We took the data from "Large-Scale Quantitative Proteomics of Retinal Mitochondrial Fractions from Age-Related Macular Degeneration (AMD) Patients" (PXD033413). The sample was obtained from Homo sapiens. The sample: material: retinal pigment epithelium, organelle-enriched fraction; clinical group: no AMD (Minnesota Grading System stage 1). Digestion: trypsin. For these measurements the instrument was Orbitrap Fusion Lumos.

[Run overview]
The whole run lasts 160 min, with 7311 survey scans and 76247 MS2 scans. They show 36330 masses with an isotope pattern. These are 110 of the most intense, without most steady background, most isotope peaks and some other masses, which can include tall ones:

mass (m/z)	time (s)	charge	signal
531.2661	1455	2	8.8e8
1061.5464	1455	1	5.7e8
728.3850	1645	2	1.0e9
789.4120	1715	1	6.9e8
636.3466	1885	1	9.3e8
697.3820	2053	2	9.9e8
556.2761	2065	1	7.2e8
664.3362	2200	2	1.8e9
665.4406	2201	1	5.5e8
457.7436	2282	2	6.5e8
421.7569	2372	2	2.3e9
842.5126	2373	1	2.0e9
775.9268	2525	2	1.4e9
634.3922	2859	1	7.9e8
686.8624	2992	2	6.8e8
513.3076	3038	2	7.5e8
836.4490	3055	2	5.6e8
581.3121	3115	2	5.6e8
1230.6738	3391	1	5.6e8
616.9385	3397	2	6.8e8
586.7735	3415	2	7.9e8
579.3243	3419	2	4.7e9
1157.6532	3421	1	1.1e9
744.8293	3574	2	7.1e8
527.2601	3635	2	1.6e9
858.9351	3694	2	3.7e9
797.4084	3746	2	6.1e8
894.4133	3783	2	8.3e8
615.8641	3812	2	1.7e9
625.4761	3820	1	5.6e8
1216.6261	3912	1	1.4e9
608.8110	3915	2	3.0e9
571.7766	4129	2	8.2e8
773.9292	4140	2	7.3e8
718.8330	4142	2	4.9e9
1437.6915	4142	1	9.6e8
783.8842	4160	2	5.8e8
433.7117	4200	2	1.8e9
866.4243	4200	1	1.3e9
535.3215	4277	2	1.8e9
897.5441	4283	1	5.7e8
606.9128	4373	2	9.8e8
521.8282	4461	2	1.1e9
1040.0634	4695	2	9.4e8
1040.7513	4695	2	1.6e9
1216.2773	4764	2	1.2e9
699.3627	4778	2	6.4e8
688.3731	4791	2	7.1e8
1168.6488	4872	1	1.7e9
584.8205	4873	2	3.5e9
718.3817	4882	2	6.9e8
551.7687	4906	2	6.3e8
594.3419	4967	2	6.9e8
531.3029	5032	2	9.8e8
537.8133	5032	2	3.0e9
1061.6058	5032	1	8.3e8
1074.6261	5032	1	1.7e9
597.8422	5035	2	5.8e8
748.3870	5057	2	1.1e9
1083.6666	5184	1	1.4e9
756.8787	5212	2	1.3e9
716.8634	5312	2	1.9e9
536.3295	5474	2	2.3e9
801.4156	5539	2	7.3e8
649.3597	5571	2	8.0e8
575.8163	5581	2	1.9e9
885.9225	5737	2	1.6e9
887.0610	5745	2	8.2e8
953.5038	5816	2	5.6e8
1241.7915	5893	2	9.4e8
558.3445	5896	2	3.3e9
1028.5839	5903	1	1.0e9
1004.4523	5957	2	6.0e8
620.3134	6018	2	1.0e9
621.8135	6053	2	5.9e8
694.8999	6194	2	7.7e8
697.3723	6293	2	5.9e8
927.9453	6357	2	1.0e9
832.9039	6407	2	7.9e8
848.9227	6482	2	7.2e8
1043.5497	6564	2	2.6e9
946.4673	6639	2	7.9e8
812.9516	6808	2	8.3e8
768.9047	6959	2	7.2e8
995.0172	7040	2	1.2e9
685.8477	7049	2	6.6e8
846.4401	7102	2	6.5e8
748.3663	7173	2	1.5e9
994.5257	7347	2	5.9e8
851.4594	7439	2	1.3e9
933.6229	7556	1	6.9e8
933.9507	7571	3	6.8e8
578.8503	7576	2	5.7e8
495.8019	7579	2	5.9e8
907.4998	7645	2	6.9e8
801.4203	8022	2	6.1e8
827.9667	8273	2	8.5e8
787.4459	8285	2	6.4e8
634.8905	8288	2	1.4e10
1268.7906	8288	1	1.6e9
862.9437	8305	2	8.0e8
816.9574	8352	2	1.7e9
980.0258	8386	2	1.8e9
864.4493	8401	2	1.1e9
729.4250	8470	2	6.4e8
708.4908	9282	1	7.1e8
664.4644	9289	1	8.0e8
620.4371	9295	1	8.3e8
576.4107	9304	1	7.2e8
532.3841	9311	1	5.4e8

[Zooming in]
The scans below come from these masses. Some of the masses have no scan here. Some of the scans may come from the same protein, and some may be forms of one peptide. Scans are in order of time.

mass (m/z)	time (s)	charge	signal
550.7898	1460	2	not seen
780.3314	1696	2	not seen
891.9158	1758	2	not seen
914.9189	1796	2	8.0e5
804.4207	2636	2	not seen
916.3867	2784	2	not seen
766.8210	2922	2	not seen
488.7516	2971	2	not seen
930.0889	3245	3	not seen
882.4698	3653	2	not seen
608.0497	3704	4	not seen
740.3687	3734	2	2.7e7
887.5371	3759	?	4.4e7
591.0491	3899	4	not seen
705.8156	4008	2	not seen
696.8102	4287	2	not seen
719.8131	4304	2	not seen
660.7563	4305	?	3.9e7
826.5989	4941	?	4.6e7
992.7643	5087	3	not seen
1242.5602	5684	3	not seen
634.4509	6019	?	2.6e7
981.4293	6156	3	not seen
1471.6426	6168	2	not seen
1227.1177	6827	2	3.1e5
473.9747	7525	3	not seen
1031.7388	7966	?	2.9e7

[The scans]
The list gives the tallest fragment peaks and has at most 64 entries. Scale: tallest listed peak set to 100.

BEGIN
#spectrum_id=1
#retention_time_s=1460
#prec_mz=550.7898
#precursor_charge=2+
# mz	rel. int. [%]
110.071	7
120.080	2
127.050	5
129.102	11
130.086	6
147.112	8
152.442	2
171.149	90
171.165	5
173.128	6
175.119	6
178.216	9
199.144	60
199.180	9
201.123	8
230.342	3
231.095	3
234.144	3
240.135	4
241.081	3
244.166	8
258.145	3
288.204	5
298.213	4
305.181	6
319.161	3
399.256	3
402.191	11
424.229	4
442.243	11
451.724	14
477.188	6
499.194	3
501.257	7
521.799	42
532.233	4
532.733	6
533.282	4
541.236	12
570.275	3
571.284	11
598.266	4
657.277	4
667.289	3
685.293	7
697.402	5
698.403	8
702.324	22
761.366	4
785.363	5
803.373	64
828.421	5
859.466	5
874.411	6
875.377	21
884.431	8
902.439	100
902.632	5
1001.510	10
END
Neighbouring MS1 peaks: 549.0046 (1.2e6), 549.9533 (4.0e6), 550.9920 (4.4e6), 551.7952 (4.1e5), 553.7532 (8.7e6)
Proposed peptide: VVVTMEHSAK
ID confidence: 0.99
From: Succinyl-CoA:3-ketoacid coenzyme A transferase 1, mitochondrial (OXCT1, P55809)
Explained peaks: 147.112 y1 | 305.181 y3 | 442.243 y4 | 571.284 y5 | 702.324 y6 | 803.373 y7 | 402.191 y7²⁺ | 902.439 y8 | 451.724 y8²⁺ | 1001.510 y9 | 501.257 y9²⁺ | 199.144 b2 | 298.213 b3 | 399.256 b4 | 129.102 y1-H2O | 130.086 y1-NH3 | 201.123 y2-NH3 | 424.229 y4-H2O | 685.293 y6-NH3 | 785.363 y7-H2O | 884.431 y8-H2O | 171.149 a2 | 499.194 int TMEH | 110.071 imm. H

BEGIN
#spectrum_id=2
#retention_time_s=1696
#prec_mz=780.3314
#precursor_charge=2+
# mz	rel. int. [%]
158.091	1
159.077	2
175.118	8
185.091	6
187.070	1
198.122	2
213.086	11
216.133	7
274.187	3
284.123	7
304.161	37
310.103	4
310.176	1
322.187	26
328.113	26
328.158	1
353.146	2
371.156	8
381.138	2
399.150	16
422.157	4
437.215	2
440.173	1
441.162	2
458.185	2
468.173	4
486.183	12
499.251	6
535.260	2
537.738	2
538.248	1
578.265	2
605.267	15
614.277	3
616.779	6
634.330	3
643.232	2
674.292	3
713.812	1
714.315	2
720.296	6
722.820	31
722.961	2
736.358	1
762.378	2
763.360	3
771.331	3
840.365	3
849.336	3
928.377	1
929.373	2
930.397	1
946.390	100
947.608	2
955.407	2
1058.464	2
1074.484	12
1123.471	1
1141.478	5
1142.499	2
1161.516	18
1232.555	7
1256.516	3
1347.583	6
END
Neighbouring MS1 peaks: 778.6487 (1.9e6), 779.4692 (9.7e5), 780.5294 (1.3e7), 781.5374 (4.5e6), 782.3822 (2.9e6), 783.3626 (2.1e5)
Proposed peptide: DPDASKPEDWDER
ID confidence: 0.99
From: Calreticulin (CALR, P27797)
Explained peaks: 175.118 y1 | 304.161 y2 | 605.267 y4 | 720.296 y5 | 849.336 y6 | 946.390 y7 | 1074.484 y8 | 1161.516 y9 | 1232.555 y10 | 616.779 y10²⁺ | 1347.583 y11 | 674.292 y11²⁺ | 722.820 y12²⁺ | 213.086 b2 | 328.113 b3 | 399.150 b4 | 486.183 b5 | 614.277 b6 | 840.365 b8 | 955.407 b9 | 1141.478 b10 | 1256.516 b11 | 158.091 y1-NH3 | 928.377 y7-H2O | 713.812 y12-H2O²⁺ | 310.103 b3-H2O | 381.138 b4-H2O | 468.173 b5-H2O | 1123.471 b10-H2O | 185.091 a2 | 371.156 a4 | 458.185 a5 | 771.331 precursor-H2O²⁺ | 159.077 int AS | 187.070 int DA | 198.122 int SK-H2O | 216.133 int SK | 284.123 int PDA | 499.251 int PDASK | 643.232 int PEDWD | 714.315 y12-H2O²⁺+i

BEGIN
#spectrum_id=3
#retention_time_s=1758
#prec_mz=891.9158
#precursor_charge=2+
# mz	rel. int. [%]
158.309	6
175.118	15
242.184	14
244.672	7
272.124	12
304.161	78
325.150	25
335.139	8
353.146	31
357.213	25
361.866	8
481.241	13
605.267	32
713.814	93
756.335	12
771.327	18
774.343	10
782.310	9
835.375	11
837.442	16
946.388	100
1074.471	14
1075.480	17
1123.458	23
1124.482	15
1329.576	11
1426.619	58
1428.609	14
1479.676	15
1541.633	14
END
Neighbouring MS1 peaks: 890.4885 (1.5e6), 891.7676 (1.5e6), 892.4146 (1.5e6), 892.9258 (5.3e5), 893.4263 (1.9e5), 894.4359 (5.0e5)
Relative to scan 2, this peptide measures about 223.17 Da heavier. The peaks in common include that scan's y1, y2, y4, y7 and y8. Shifted by that mass: scan 2's b6 to 837.442 (b8 here), b11 to 1479.676 (b13 here).
Proposed peptide: IKDPD[-18.0106]ASKPEDWDER
ID confidence: 0.70
Not ruled out: IKDPDAS[-18.0106]KPEDWDER (0.15)
From: Calreticulin (CALR, P27797)
Explained peaks for the first candidate: 175.118 y1 | 304.161 y2 | 605.267 y4 | 946.388 y7 | 1074.471 y8 | 1329.576 y11 | 1426.619 y12 | 713.814 y12²⁺ | 1541.633 y13 | 771.327 y13²⁺ | 835.375 y14²⁺ | 242.184 b2 | 357.213 b3 | 837.442 b8 | 1479.676 b13 | 353.146 int PD[-18.0106]AS | 481.241 int PD[-18.0106]ASK | 1075.480 y8+i

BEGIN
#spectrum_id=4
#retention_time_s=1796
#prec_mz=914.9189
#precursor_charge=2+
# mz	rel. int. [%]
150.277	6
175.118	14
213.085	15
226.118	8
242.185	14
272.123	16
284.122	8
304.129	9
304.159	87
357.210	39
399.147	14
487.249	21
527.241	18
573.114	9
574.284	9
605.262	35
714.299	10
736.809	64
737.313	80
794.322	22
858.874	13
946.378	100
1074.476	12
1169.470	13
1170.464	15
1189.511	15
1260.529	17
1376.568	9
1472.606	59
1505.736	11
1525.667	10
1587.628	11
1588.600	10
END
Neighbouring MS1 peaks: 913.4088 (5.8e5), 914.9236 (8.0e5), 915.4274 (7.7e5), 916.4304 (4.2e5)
Against scan 2, this peptide measures about 269.17 Da heavier. Shared peaks include scan 2's y1, y2, y4, y7 and y8. Shifted by that mass: scan 2's b11 to 1525.667 (b13 here).
Proposed peptide: IKDPDAS[+27.9949]KPEDWDER
ID confidence: 0.90
From: Calreticulin (CALR, P27797)
Explained peaks: 175.118 y1 | 304.159 y2 | 605.262 y4 | 946.378 y7 | 1074.476 y8 | 1189.511 y9 | 1260.529 y10 | 1472.606 y12 | 736.809 y12²⁺ | 1587.628 y13 | 794.322 y13²⁺ | 242.185 b2 | 357.210 b3 | 1525.667 b13 | 213.085 int DP | 284.122 int PDA | 399.147 int DPDA | 527.241 int PDAS[+27.9949]K | 737.313 y12²⁺+i

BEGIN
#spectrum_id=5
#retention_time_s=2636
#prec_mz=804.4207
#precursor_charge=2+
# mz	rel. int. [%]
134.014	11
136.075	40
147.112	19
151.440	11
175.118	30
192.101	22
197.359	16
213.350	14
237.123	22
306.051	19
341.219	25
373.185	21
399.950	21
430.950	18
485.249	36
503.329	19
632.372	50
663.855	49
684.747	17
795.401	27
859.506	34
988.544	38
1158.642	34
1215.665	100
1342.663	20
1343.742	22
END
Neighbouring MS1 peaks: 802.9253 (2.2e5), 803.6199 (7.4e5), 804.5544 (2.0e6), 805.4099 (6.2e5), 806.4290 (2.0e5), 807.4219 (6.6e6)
Proposed peptide: YTQGGLENLELSRK
ID confidence: 0.99
From: ER membrane protein complex subunit 2 (EMC2, Q15006)
Explained peaks: 147.112 y1 | 503.329 y4 | 632.372 y5 | 859.506 y7 | 988.544 y8 | 1158.642 y10 | 1215.665 y11 | 1343.742 y12 | 663.855 y12-NH3²⁺ | 237.123 a2 | 136.075 imm. Y

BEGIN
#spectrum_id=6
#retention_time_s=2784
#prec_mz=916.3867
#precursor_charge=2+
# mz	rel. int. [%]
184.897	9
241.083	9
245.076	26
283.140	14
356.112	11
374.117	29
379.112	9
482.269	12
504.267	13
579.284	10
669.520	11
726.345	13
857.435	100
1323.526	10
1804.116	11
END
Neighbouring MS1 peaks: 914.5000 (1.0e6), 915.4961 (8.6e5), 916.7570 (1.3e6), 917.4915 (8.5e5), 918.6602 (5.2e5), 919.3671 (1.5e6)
Proposed peptide: EEDEEEDVPGQAKDEL
ID confidence: 0.60
Not ruled out: other (0.40)
From: Calreticulin (CALR, P27797), if the peptide is right
Explained peaks: 504.267 y4 | 857.435 y8 | 374.117 b3 | 241.083 b2-H2O | 356.112 b3-H2O | 245.076 int ED | 283.140 int PGQ | 482.269 int PGQAK

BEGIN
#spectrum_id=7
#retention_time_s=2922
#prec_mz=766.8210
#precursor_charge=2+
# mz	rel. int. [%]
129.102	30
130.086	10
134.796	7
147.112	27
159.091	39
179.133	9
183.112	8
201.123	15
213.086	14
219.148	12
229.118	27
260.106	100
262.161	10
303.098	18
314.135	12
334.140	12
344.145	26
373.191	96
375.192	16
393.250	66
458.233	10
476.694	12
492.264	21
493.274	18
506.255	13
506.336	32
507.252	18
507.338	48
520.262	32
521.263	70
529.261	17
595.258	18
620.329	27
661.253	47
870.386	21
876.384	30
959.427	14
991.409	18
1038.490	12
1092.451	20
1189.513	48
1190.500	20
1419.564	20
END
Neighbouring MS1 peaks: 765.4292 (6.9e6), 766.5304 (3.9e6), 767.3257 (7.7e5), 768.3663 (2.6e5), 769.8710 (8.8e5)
Proposed peptide: IDDPTDSKPEDWD
ID confidence: 0.99
From: Calreticulin (CALR, P27797)
Explained peaks: 661.253 y5 | 876.384 y7 | 991.409 y8 | 1092.451 y9 | 1189.513 y10 | 595.258 y10²⁺ | 1419.564 y12 | 229.118 b2 | 344.145 b3 | 201.123 a2 | 314.135 int DPT | 159.091 imm. W

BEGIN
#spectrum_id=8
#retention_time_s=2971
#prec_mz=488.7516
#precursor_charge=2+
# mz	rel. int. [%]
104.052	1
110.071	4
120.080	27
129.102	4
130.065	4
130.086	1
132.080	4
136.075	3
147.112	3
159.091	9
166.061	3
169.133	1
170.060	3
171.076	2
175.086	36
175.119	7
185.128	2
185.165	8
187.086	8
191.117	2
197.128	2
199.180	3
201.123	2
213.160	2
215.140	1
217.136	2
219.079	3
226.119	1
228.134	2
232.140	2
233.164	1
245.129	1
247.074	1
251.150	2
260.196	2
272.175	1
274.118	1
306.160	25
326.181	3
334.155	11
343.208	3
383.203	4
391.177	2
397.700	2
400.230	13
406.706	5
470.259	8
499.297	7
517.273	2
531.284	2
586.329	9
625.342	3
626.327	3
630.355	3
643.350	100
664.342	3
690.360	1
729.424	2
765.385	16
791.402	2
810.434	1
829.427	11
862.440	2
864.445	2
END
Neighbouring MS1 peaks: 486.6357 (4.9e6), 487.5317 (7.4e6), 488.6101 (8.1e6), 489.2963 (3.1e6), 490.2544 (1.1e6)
Proposed peptide: FWGSVGPAR
ID confidence: 0.99
From: GH3 domain-containing protein (GHDC, Q8N2G8)
Explained peaks: 175.119 y1 | 343.208 y3 | 400.230 y4 | 499.297 y5 | 586.329 y6 | 643.350 y7 | 829.427 y8 | 334.155 b2 | 391.177 b3 | 326.181 y3-NH3 | 383.203 y4-NH3 | 625.342 y7-H2O | 626.327 y7-NH3 | 406.706 y8-NH3²⁺ | 306.160 a2 | 226.119 int GPA | 120.080 imm. F | 159.091 imm. W

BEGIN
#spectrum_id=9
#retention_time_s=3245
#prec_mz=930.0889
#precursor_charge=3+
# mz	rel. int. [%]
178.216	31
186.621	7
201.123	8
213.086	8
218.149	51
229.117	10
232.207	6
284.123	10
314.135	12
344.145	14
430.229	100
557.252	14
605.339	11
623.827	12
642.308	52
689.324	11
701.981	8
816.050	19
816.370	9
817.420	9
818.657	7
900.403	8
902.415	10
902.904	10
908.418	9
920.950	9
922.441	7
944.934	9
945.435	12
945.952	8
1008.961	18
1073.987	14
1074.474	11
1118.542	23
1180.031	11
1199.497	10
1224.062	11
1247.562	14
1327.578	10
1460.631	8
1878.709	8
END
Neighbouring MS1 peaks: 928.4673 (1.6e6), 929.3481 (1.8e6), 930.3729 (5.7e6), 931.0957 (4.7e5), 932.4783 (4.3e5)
Proposed peptide: IDDPTDS[+27.9949]KPEDWDKPEHIPDPDAK
ID confidence: 0.25
Not ruled out: IDDPT[+27.9949]DSKPEDWDKPEHIPDPDAK (0.10); other (0.65)
From: Calreticulin (CALR, P27797), if the peptide is right
Explained peaks for the first candidate: 218.149 y2 | 430.229 y4 | 642.308 y6 | 1118.542 y10 | 623.827 y11²⁺ | 944.934 y16²⁺ | 229.117 b2 | 344.145 b3 | 900.403 b8 | 1073.987 b18²⁺ | 1180.031 b20²⁺ | 201.123 a2 | 213.086 int DP | 284.123 int PDA | 314.135 int DPT | 557.252 int PTDS[+27.9949]K | 689.324 int PEHIPD | 945.435 y16²⁺+i

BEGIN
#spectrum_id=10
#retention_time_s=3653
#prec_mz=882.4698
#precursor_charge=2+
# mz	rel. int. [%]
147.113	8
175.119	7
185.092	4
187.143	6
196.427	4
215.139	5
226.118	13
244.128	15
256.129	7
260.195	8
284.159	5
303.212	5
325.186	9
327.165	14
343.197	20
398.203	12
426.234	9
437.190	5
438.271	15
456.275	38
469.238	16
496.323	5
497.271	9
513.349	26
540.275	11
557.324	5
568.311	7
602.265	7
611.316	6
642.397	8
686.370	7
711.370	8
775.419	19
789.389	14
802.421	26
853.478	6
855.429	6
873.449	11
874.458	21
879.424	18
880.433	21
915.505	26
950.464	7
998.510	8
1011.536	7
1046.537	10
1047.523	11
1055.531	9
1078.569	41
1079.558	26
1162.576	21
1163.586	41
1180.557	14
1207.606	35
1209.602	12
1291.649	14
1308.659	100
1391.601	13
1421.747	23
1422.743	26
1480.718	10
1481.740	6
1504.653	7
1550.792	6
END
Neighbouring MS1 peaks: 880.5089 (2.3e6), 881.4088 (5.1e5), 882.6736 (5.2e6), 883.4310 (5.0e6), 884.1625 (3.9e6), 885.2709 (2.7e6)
Proposed peptide: VDKITEYLC[+57.0215]EPLRK
ID confidence: 0.99
From: AP-2 complex subunit beta (AP2B1, P63010) (or a close relative)
Explained peaks: 147.113 y1 | 303.212 y2 | 513.349 y4 | 642.397 y5 | 802.421 y6 | 915.505 y7 | 1078.569 y8 | 1207.606 y9 | 1308.659 y10 | 1421.747 y11 | 711.370 y11²⁺ | 775.419 y12²⁺ | 343.197 b3 | 456.275 b4 | 557.324 b5 | 686.370 b6 | 496.323 y4-NH3 | 1291.649 y10-NH3 | 325.186 b3-H2O | 438.271 b4-H2O | 187.143 int IT-CO | 215.139 int IT | 244.128 int DK | 1422.743 y11+i

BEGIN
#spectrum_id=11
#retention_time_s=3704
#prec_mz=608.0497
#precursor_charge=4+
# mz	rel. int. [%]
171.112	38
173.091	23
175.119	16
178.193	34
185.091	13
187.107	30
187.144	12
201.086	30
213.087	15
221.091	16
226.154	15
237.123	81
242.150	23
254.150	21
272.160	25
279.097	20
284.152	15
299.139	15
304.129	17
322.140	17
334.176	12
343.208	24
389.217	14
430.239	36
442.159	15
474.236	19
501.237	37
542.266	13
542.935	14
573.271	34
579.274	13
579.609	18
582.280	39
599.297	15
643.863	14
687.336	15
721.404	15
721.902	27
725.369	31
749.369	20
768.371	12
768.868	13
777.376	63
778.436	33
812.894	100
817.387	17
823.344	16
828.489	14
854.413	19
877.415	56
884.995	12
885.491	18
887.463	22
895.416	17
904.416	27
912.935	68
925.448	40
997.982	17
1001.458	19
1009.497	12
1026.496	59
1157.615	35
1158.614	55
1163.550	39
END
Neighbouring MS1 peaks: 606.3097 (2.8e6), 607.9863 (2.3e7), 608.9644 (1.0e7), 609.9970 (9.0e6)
Proposed peptide: LGTYGLAEAGGYLHTAEGTHSPAR
ID confidence: 0.99
From: Solute carrier family 25 member 35 (SLC25A35, Q3KQZ1)
Explained peaks: 175.119 y1 | 343.208 y3 | 430.239 y4 | 284.152 y5²⁺ | 725.369 y7 | 854.413 y8 | 925.448 y9 | 1026.496 y10 | 1163.550 y11 | 582.280 y11²⁺ | 777.376 y15²⁺ | 812.894 y16²⁺ | 542.266 y16³⁺ | 877.415 y17²⁺ | 912.935 y18²⁺ | 997.982 y20²⁺ | 171.112 b2 | 272.160 b3 | 573.271 y11-H2O²⁺ | 768.371 y15-H2O²⁺ | 768.868 y15-NH3²⁺ | 904.416 y18-NH3²⁺ | 254.150 b3-H2O | 474.236 b5-H2O | 173.091 int TA | 185.091 int SP | 201.086 int AE | 221.091 int YG | 242.150 int GLA | 304.129 int GTY-H2O | 322.140 int GTY | 334.176 int YGL

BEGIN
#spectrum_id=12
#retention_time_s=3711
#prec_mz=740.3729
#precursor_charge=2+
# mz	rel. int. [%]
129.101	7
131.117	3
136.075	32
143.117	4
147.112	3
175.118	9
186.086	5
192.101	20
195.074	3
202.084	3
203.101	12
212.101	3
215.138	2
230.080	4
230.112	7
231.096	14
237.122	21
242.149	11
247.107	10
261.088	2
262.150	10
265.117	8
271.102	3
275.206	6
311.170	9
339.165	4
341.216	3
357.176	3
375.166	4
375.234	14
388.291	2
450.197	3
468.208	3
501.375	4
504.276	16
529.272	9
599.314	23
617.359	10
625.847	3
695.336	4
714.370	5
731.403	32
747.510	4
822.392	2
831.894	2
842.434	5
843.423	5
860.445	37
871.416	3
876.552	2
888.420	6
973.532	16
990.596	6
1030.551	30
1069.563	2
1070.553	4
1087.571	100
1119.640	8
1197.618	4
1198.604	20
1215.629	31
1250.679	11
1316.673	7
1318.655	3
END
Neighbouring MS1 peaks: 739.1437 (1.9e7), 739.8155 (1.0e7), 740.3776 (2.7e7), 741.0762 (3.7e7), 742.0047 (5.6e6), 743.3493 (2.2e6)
Relative to scan 5, this peptide measures about 128.10 Da lighter. Shifted by that mass: that scan's y4 to 375.234 (y3 here), y5 to 504.276 (y4 here), y7 to 731.403 (y6 here), y8 to 860.445 (y7 here), y10 to 1030.551 (y9 here).
Proposed peptide: YTQGGLENLELSR
ID confidence: 0.99
From: ER membrane protein complex subunit 2 (EMC2, Q15006)
Explained peaks: 175.118 y1 | 262.150 y2 | 375.234 y3 | 504.276 y4 | 617.359 y5 | 731.403 y6 | 860.445 y7 | 973.532 y8 | 1030.551 y9 | 1087.571 y10 | 1215.629 y11 | 1316.673 y12 | 265.117 b2 | 450.197 b4 | 714.370 y6-NH3 | 842.434 y7-H2O | 843.423 y7-NH3 | 1069.563 y10-H2O | 1070.553 y10-NH3 | 1197.618 y11-H2O | 1198.604 y11-NH3 | 599.314 y11-H2O²⁺ | 247.107 b2-H2O | 375.166 b3-H2O | 237.122 a2 | 186.086 int QG | 212.101 int TQ-H2O | 230.112 int TQ | 339.165 int LEN-H2O | 357.176 int LEN | 136.075 imm. Y

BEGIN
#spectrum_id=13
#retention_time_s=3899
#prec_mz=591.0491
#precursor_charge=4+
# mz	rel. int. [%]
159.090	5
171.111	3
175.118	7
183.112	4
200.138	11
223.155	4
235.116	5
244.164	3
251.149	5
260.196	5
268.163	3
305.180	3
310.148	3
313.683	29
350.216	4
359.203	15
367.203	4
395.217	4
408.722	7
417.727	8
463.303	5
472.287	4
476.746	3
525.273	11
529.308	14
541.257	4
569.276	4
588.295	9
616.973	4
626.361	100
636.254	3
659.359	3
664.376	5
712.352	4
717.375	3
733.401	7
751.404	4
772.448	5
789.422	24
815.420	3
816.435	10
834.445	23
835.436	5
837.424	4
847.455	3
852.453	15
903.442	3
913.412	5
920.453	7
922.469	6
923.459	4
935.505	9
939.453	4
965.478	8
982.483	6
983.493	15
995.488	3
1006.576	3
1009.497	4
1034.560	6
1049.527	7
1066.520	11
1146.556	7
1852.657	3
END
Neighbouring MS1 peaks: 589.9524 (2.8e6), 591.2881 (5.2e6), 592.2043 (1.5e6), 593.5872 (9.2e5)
Proposed peptide: unidentified
Some peaks fit a peptide that may have been co-isolated: HIVLSGGSTMYPGLPSR [z=3] - 175.118 y1 | 251.149 b2 | 350.216 b3 | 359.203 y3 | 463.303 b4 | 472.287 y4 | 529.308 y5 | 626.361 y6 | 664.376 b7 | 789.422 y7 | 852.453 b9 | 983.493 b10 | 1146.556 b11

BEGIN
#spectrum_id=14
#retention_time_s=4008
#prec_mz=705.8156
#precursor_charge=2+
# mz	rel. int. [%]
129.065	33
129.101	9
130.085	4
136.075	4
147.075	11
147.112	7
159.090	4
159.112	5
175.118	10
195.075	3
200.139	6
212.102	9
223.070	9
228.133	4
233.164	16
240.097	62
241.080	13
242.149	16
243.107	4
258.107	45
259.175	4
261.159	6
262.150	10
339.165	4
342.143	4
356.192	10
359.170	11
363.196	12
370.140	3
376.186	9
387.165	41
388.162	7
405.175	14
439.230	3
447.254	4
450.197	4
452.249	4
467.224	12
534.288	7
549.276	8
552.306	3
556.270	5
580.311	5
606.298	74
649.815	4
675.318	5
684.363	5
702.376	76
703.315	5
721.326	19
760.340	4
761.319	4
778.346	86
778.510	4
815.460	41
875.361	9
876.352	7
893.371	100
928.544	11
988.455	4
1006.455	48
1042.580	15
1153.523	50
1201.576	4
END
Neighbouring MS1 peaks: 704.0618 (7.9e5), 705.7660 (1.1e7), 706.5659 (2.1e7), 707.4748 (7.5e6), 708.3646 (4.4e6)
Proposed peptide: EQFLDGDGWTSR
ID confidence: 0.99
From: Calreticulin (CALR, P27797)
Explained peaks: 175.118 y1 | 262.150 y2 | 363.196 y3 | 549.276 y4 | 606.298 y5 | 721.326 y6 | 778.346 y7 | 893.371 y8 | 1006.455 y9 | 1153.523 y10 | 258.107 b2 | 405.175 b3 | 703.315 y6-H2O | 760.340 y7-H2O | 761.319 y7-NH3 | 875.361 y8-H2O | 876.352 y8-NH3 | 240.097 b2-H2O | 241.080 b2-NH3 | 387.165 b3-H2O | 233.164 int FL-CO | 261.159 int FL | 376.186 int FLD | 159.090 imm. W

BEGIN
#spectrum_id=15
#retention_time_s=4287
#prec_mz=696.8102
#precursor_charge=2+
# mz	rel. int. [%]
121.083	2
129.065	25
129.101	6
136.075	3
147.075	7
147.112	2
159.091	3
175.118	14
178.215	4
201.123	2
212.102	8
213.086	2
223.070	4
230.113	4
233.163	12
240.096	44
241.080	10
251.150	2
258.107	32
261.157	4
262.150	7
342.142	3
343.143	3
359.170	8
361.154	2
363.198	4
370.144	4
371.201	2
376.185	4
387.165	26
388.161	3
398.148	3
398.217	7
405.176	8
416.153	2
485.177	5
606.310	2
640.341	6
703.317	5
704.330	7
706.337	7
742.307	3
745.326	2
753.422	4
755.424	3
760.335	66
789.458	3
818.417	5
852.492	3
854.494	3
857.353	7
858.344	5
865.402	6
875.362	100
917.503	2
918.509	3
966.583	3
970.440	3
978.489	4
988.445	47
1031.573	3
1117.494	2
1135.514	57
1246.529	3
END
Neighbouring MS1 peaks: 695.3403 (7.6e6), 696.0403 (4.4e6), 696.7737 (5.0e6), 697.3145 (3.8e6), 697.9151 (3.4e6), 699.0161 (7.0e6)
Relative to scan 14, the neutral mass is about 18.01 Da lighter. Recurring here: that scan's b2, b3, y1, y2 and y3. Shifted by that mass: scan 14's y6 to 703.317, y7 to 760.335, y8 to 875.362, y9 to 988.445, y10 to 1135.514.
Proposed peptide: EQFLDGD[-18.0106]GWTSR
ID confidence: 0.85
Not ruled out: other (0.15)
From: Calreticulin (CALR, P27797)
Explained peaks: 175.118 y1 | 262.150 y2 | 363.198 y3 | 703.317 y6 | 760.335 y7 | 875.362 y8 | 988.445 y9 | 1135.514 y10 | 258.107 b2 | 405.176 b3 | 857.353 y8-H2O | 970.440 y9-H2O | 1117.494 y10-H2O | 240.096 b2-H2O | 241.080 b2-NH3 | 387.165 b3-H2O | 230.113 a2 | 233.163 int FL-CO | 261.157 int FL | 376.185 int FLD | 398.148 int GD[-18.0106]GW | 159.091 imm. W

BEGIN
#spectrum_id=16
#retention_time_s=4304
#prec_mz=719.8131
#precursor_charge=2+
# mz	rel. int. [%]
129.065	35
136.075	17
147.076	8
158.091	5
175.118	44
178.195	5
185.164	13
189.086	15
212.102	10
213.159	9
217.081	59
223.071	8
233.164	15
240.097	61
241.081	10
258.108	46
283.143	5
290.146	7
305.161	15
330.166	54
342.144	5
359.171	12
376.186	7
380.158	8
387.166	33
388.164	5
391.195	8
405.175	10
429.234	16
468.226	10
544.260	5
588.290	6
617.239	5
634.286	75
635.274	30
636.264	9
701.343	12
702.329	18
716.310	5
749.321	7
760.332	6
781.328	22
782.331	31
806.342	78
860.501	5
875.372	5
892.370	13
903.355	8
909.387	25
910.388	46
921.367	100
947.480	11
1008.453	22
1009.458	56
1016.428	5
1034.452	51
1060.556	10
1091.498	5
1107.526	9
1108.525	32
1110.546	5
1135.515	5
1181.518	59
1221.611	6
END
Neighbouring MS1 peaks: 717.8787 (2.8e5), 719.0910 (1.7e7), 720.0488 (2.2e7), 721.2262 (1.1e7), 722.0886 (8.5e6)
Compared with scan 14, the neutral mass is about 27.99 Da heavier. Shared peaks include scan 14's b2, b3 and y1. Moved by the same mass: scan 14's y2 to 290.146, y3 to 391.195, y6 to 749.321, y7 to 806.342, y8 to 921.367.
Proposed peptide: EQFLDGDGWTS[+27.9949]R
ID confidence: 0.85
Not ruled out: other (0.15)
From: Calreticulin (CALR, P27797)
Explained peaks: 175.118 y1 | 290.146 y2 | 391.195 y3 | 749.321 y6 | 806.342 y7 | 921.367 y8 | 1034.452 y9 | 1181.518 y10 | 258.108 b2 | 405.175 b3 | 158.091 y1-NH3 | 903.355 y8-H2O | 240.097 b2-H2O | 241.081 b2-NH3 | 387.166 b3-H2O | 189.086 int TS[+27.9949]-CO | 217.081 int TS[+27.9949] | 376.186 int FLD

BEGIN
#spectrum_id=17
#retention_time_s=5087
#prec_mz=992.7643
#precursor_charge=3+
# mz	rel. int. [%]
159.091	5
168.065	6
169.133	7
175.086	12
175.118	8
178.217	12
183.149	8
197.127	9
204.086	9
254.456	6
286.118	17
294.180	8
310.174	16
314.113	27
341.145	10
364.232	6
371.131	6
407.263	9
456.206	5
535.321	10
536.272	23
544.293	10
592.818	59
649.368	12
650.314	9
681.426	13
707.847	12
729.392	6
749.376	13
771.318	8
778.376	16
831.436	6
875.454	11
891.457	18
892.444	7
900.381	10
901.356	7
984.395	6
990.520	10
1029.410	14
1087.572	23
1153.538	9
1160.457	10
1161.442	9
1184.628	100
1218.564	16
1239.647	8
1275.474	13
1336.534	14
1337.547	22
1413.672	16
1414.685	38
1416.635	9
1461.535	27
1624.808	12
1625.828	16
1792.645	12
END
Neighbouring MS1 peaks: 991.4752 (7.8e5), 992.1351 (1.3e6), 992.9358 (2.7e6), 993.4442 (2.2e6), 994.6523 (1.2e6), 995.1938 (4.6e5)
Proposed peptide: KPEDWDEEMDGEW[+15.9949]EPPVIQNPEYK
ID confidence: 0.80
Not ruled out: KPEDWDEEM[+15.9949]DGEWEPPVIQNPEYK (0.20)
From: Calreticulin (CALR, P27797)
Explained peaks for the first candidate: 310.174 y2 | 536.272 y4 | 650.314 y5 | 778.376 y6 | 891.457 y7 | 990.520 y8 | 1087.572 y9 | 544.293 y9²⁺ | 1184.628 y10 | 592.818 y10²⁺ | 771.318 b6 | 900.381 b7 | 1029.410 b8 | 1160.457 b9 | 1275.474 b10 | 1461.535 b12 | 1792.645 b14 | 749.376 y12-H2O²⁺ | 169.133 int PV-CO | 197.127 int PV | 294.180 int PPV | 341.145 int NPE | 407.263 int PPVI | 535.321 int PPVIQ | 649.368 int PPVIQN | 159.091 imm. W

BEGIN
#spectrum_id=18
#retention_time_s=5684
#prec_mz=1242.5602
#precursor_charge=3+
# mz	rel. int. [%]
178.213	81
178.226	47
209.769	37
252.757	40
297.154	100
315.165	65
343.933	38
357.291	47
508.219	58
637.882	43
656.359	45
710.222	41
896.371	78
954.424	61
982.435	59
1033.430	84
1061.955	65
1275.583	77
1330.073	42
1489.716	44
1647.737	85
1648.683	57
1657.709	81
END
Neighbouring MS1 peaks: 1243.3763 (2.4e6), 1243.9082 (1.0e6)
Proposed peptide: VSQVGGQTSDEALSMLSEGSDASTIEIHTASESC[+57.0215]NK
ID confidence: 0.60
Not ruled out: other (0.40)
From: G-protein coupled receptor 143 (GPR143, P51810), if the peptide is right
Explained peaks: 508.219 y4 | 896.371 y8 | 1033.430 y9 | 1275.583 y11 | 1489.716 y13 | 1647.737 y15 | 1061.955 y20²⁺ | 315.165 b3 | 297.154 b3-H2O

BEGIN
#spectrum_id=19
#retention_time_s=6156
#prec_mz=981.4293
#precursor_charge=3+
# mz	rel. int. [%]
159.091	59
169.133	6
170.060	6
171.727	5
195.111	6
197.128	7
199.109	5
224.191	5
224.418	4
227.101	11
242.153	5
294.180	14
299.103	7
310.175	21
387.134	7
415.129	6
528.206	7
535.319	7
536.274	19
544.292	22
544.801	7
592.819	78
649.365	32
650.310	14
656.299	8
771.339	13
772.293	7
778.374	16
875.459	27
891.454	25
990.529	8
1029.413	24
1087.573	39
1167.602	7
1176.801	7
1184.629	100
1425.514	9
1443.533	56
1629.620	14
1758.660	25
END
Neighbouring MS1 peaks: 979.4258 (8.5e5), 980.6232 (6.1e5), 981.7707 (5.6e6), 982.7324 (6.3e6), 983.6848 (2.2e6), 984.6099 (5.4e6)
Proposed peptide: KPEDWDEEMD[-18.0106]GEWEPPVIQNPEYK
ID confidence: 0.80
Not ruled out: KPEDWDEEMDGE[-18.0106]WEPPVIQNPEYK (0.05); other (0.15)
From: Calreticulin (CALR, P27797)
Explained peaks for the first candidate: 310.175 y2 | 536.274 y4 | 650.310 y5 | 778.374 y6 | 891.454 y7 | 990.529 y8 | 1087.573 y9 | 544.292 y9²⁺ | 1184.629 y10 | 592.819 y10²⁺ | 656.299 b5 | 771.339 b6 | 1029.413 b8 | 1443.533 b12 | 1629.620 b13 | 1758.660 b14 | 1167.602 y10-NH3 | 227.101 b4-NH3²⁺ | 1425.514 b12-H2O | 169.133 int PV-CO | 195.111 int PP | 197.128 int PV | 294.180 int PPV | 415.129 int EMD[-18.0106]G | 528.206 int PEDW | 535.319 int PPVIQ | 649.365 int PPVIQN | 159.091 imm. W

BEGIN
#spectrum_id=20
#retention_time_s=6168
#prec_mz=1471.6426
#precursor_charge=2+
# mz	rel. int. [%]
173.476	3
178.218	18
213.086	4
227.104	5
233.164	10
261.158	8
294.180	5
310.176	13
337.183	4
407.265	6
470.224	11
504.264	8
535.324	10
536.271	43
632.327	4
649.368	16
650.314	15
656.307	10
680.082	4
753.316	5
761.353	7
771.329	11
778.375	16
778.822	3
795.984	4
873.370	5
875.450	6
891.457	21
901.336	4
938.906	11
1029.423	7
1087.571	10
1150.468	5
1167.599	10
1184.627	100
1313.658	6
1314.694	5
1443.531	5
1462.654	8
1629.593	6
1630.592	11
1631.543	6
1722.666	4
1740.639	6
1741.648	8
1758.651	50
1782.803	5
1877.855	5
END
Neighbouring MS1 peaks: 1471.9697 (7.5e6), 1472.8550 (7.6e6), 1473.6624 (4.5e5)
Proposed peptide: KPEDWDEEMD[-18.0106]GEWEPPVIQNPEYK
ID confidence: 0.80
Not ruled out: KPEDWDEEMDGE[-18.0106]WEPPVIQNPEYK (0.05); other (0.15)
From: Calreticulin (CALR, P27797)
Explained peaks for the first candidate: 310.176 y2 | 536.271 y4 | 650.314 y5 | 778.375 y6 | 891.457 y7 | 1087.571 y9 | 1184.627 y10 | 1313.658 y11 | 1782.803 y15 | 470.224 b4 | 656.307 b5 | 771.329 b6 | 1029.423 b8 | 1443.531 b12 | 1629.593 b13 | 1758.651 b14 | 761.353 y6-NH3 | 1167.599 y10-NH3 | 337.183 b3-H2O | 753.316 b6-H2O | 1740.639 b14-H2O | 1741.648 b14-NH3 | 1462.654 precursor-H2O²⁺ | 227.104 int PE | 294.180 int PPV | 407.265 int PPVI | 535.324 int PPVIQ | 649.368 int PPVIQN | 1630.592 b13+i

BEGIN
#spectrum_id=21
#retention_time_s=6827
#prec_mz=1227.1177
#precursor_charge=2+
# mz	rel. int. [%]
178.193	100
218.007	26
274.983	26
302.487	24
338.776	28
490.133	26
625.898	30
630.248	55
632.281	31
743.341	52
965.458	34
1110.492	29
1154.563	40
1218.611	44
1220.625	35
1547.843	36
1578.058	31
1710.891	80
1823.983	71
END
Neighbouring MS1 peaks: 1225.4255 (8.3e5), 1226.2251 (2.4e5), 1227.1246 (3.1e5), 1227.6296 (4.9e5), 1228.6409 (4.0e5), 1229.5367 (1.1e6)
Proposed peptide: DEFTHLYTLIVRPDNTYEVK
ID confidence: 0.90
From: Calreticulin (CALR, P27797)
Explained peaks: 965.458 y8 | 1220.625 y10 | 1547.843 y13 | 1710.891 y14 | 1823.983 y15 | 630.248 b5 | 743.341 b6 | 1218.611 precursor-NH3²⁺

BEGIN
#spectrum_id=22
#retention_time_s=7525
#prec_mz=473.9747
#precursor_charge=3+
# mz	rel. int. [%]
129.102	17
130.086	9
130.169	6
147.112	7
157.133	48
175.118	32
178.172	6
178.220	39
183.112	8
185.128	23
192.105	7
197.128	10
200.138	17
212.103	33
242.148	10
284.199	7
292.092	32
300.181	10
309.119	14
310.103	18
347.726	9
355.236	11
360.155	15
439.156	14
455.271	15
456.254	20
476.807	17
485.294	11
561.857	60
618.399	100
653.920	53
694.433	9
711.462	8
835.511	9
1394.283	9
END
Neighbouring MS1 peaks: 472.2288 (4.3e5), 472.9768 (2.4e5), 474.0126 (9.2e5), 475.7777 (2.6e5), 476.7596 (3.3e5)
Proposed peptide: LALGLLQLLPGRR
ID confidence: 0.99
From: G-protein coupled receptor 143 (GPR143, P51810)
Explained peaks: 175.118 y1 | 485.294 y4 | 711.462 y6 | 476.807 y8²⁺ | 561.857 y10²⁺ | 618.399 y11²⁺ | 653.920 y12²⁺ | 185.128 b2 | 355.236 b4 | 694.433 y6-NH3 | 347.726 y6-NH3²⁺ | 157.133 a2 | 242.148 int LQ

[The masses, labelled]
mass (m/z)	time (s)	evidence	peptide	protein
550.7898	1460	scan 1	VVVTMEHSAK	OXCT1
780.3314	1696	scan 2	DPDASKPEDWDER	CALR
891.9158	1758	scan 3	IKDPD[-18.0106]ASKPEDWDER (site uncertain)	CALR
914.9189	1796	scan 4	IKDPDAS[+27.9949]KPEDWDER	CALR
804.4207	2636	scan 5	YTQGGLENLELSRK	EMC2
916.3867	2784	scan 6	EEDEEEDVPGQAKDEL (uncertain)	CALR, if the peptide is right
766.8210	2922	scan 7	IDDPTDSKPEDWD	CALR
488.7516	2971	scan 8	FWGSVGPAR	GHDC
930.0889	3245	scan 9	IDDPTDS[+27.9949]KPEDWDKPEHIPDPDAK (only a guess)	CALR, if the peptide is right
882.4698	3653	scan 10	VDKITEYLC[+57.0215]EPLRK	AP2B1 (or a close relative)
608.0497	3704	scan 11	LGTYGLAEAGGYLHTAEGTHSPAR	SLC25A35
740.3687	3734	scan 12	YTQGGLENLELSR	EMC2
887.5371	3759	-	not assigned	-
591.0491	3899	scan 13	not assigned	-
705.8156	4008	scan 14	EQFLDGDGWTSR	CALR
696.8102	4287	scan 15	EQFLDGD[-18.0106]GWTSR	CALR
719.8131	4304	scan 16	EQFLDGDGWTS[+27.9949]R	CALR
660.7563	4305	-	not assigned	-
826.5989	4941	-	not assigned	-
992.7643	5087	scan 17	KPEDWDEEMDGEW[+15.9949]EPPVIQNPEYK (site uncertain)	CALR
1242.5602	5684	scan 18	VSQVGGQTSDEALSMLSEGSDASTIEIHTASESC[+57.0215]NK (uncertain)	GPR143, if the peptide is right
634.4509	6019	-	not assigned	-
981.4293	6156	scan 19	KPEDWDEEMD[-18.0106]GEWEPPVIQNPEYK (site uncertain)	CALR
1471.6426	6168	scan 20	KPEDWDEEMD[-18.0106]GEWEPPVIQNPEYK (site uncertain)	CALR
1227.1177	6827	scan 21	DEFTHLYTLIVRPDNTYEVK	CALR
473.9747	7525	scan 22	LALGLLQLLPGRR	GPR143
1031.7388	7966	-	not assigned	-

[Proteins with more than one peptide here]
- Scans 2, 3, 4, 7, 14, 15, 16, 17, 19, 20 and 21: 6 peptides of Calreticulin (CALR, P27797). These scans cover residues 25-36, 166-185, 208-222, 225-237 and 249-272 of its 417 residues. Scans 6 and 9 may belong here too.
- Scans 5 and 12: 2 peptides of ER membrane protein complex subunit 2 (EMC2, Q15006). These scans cover residues 200-213 of its 297 residues.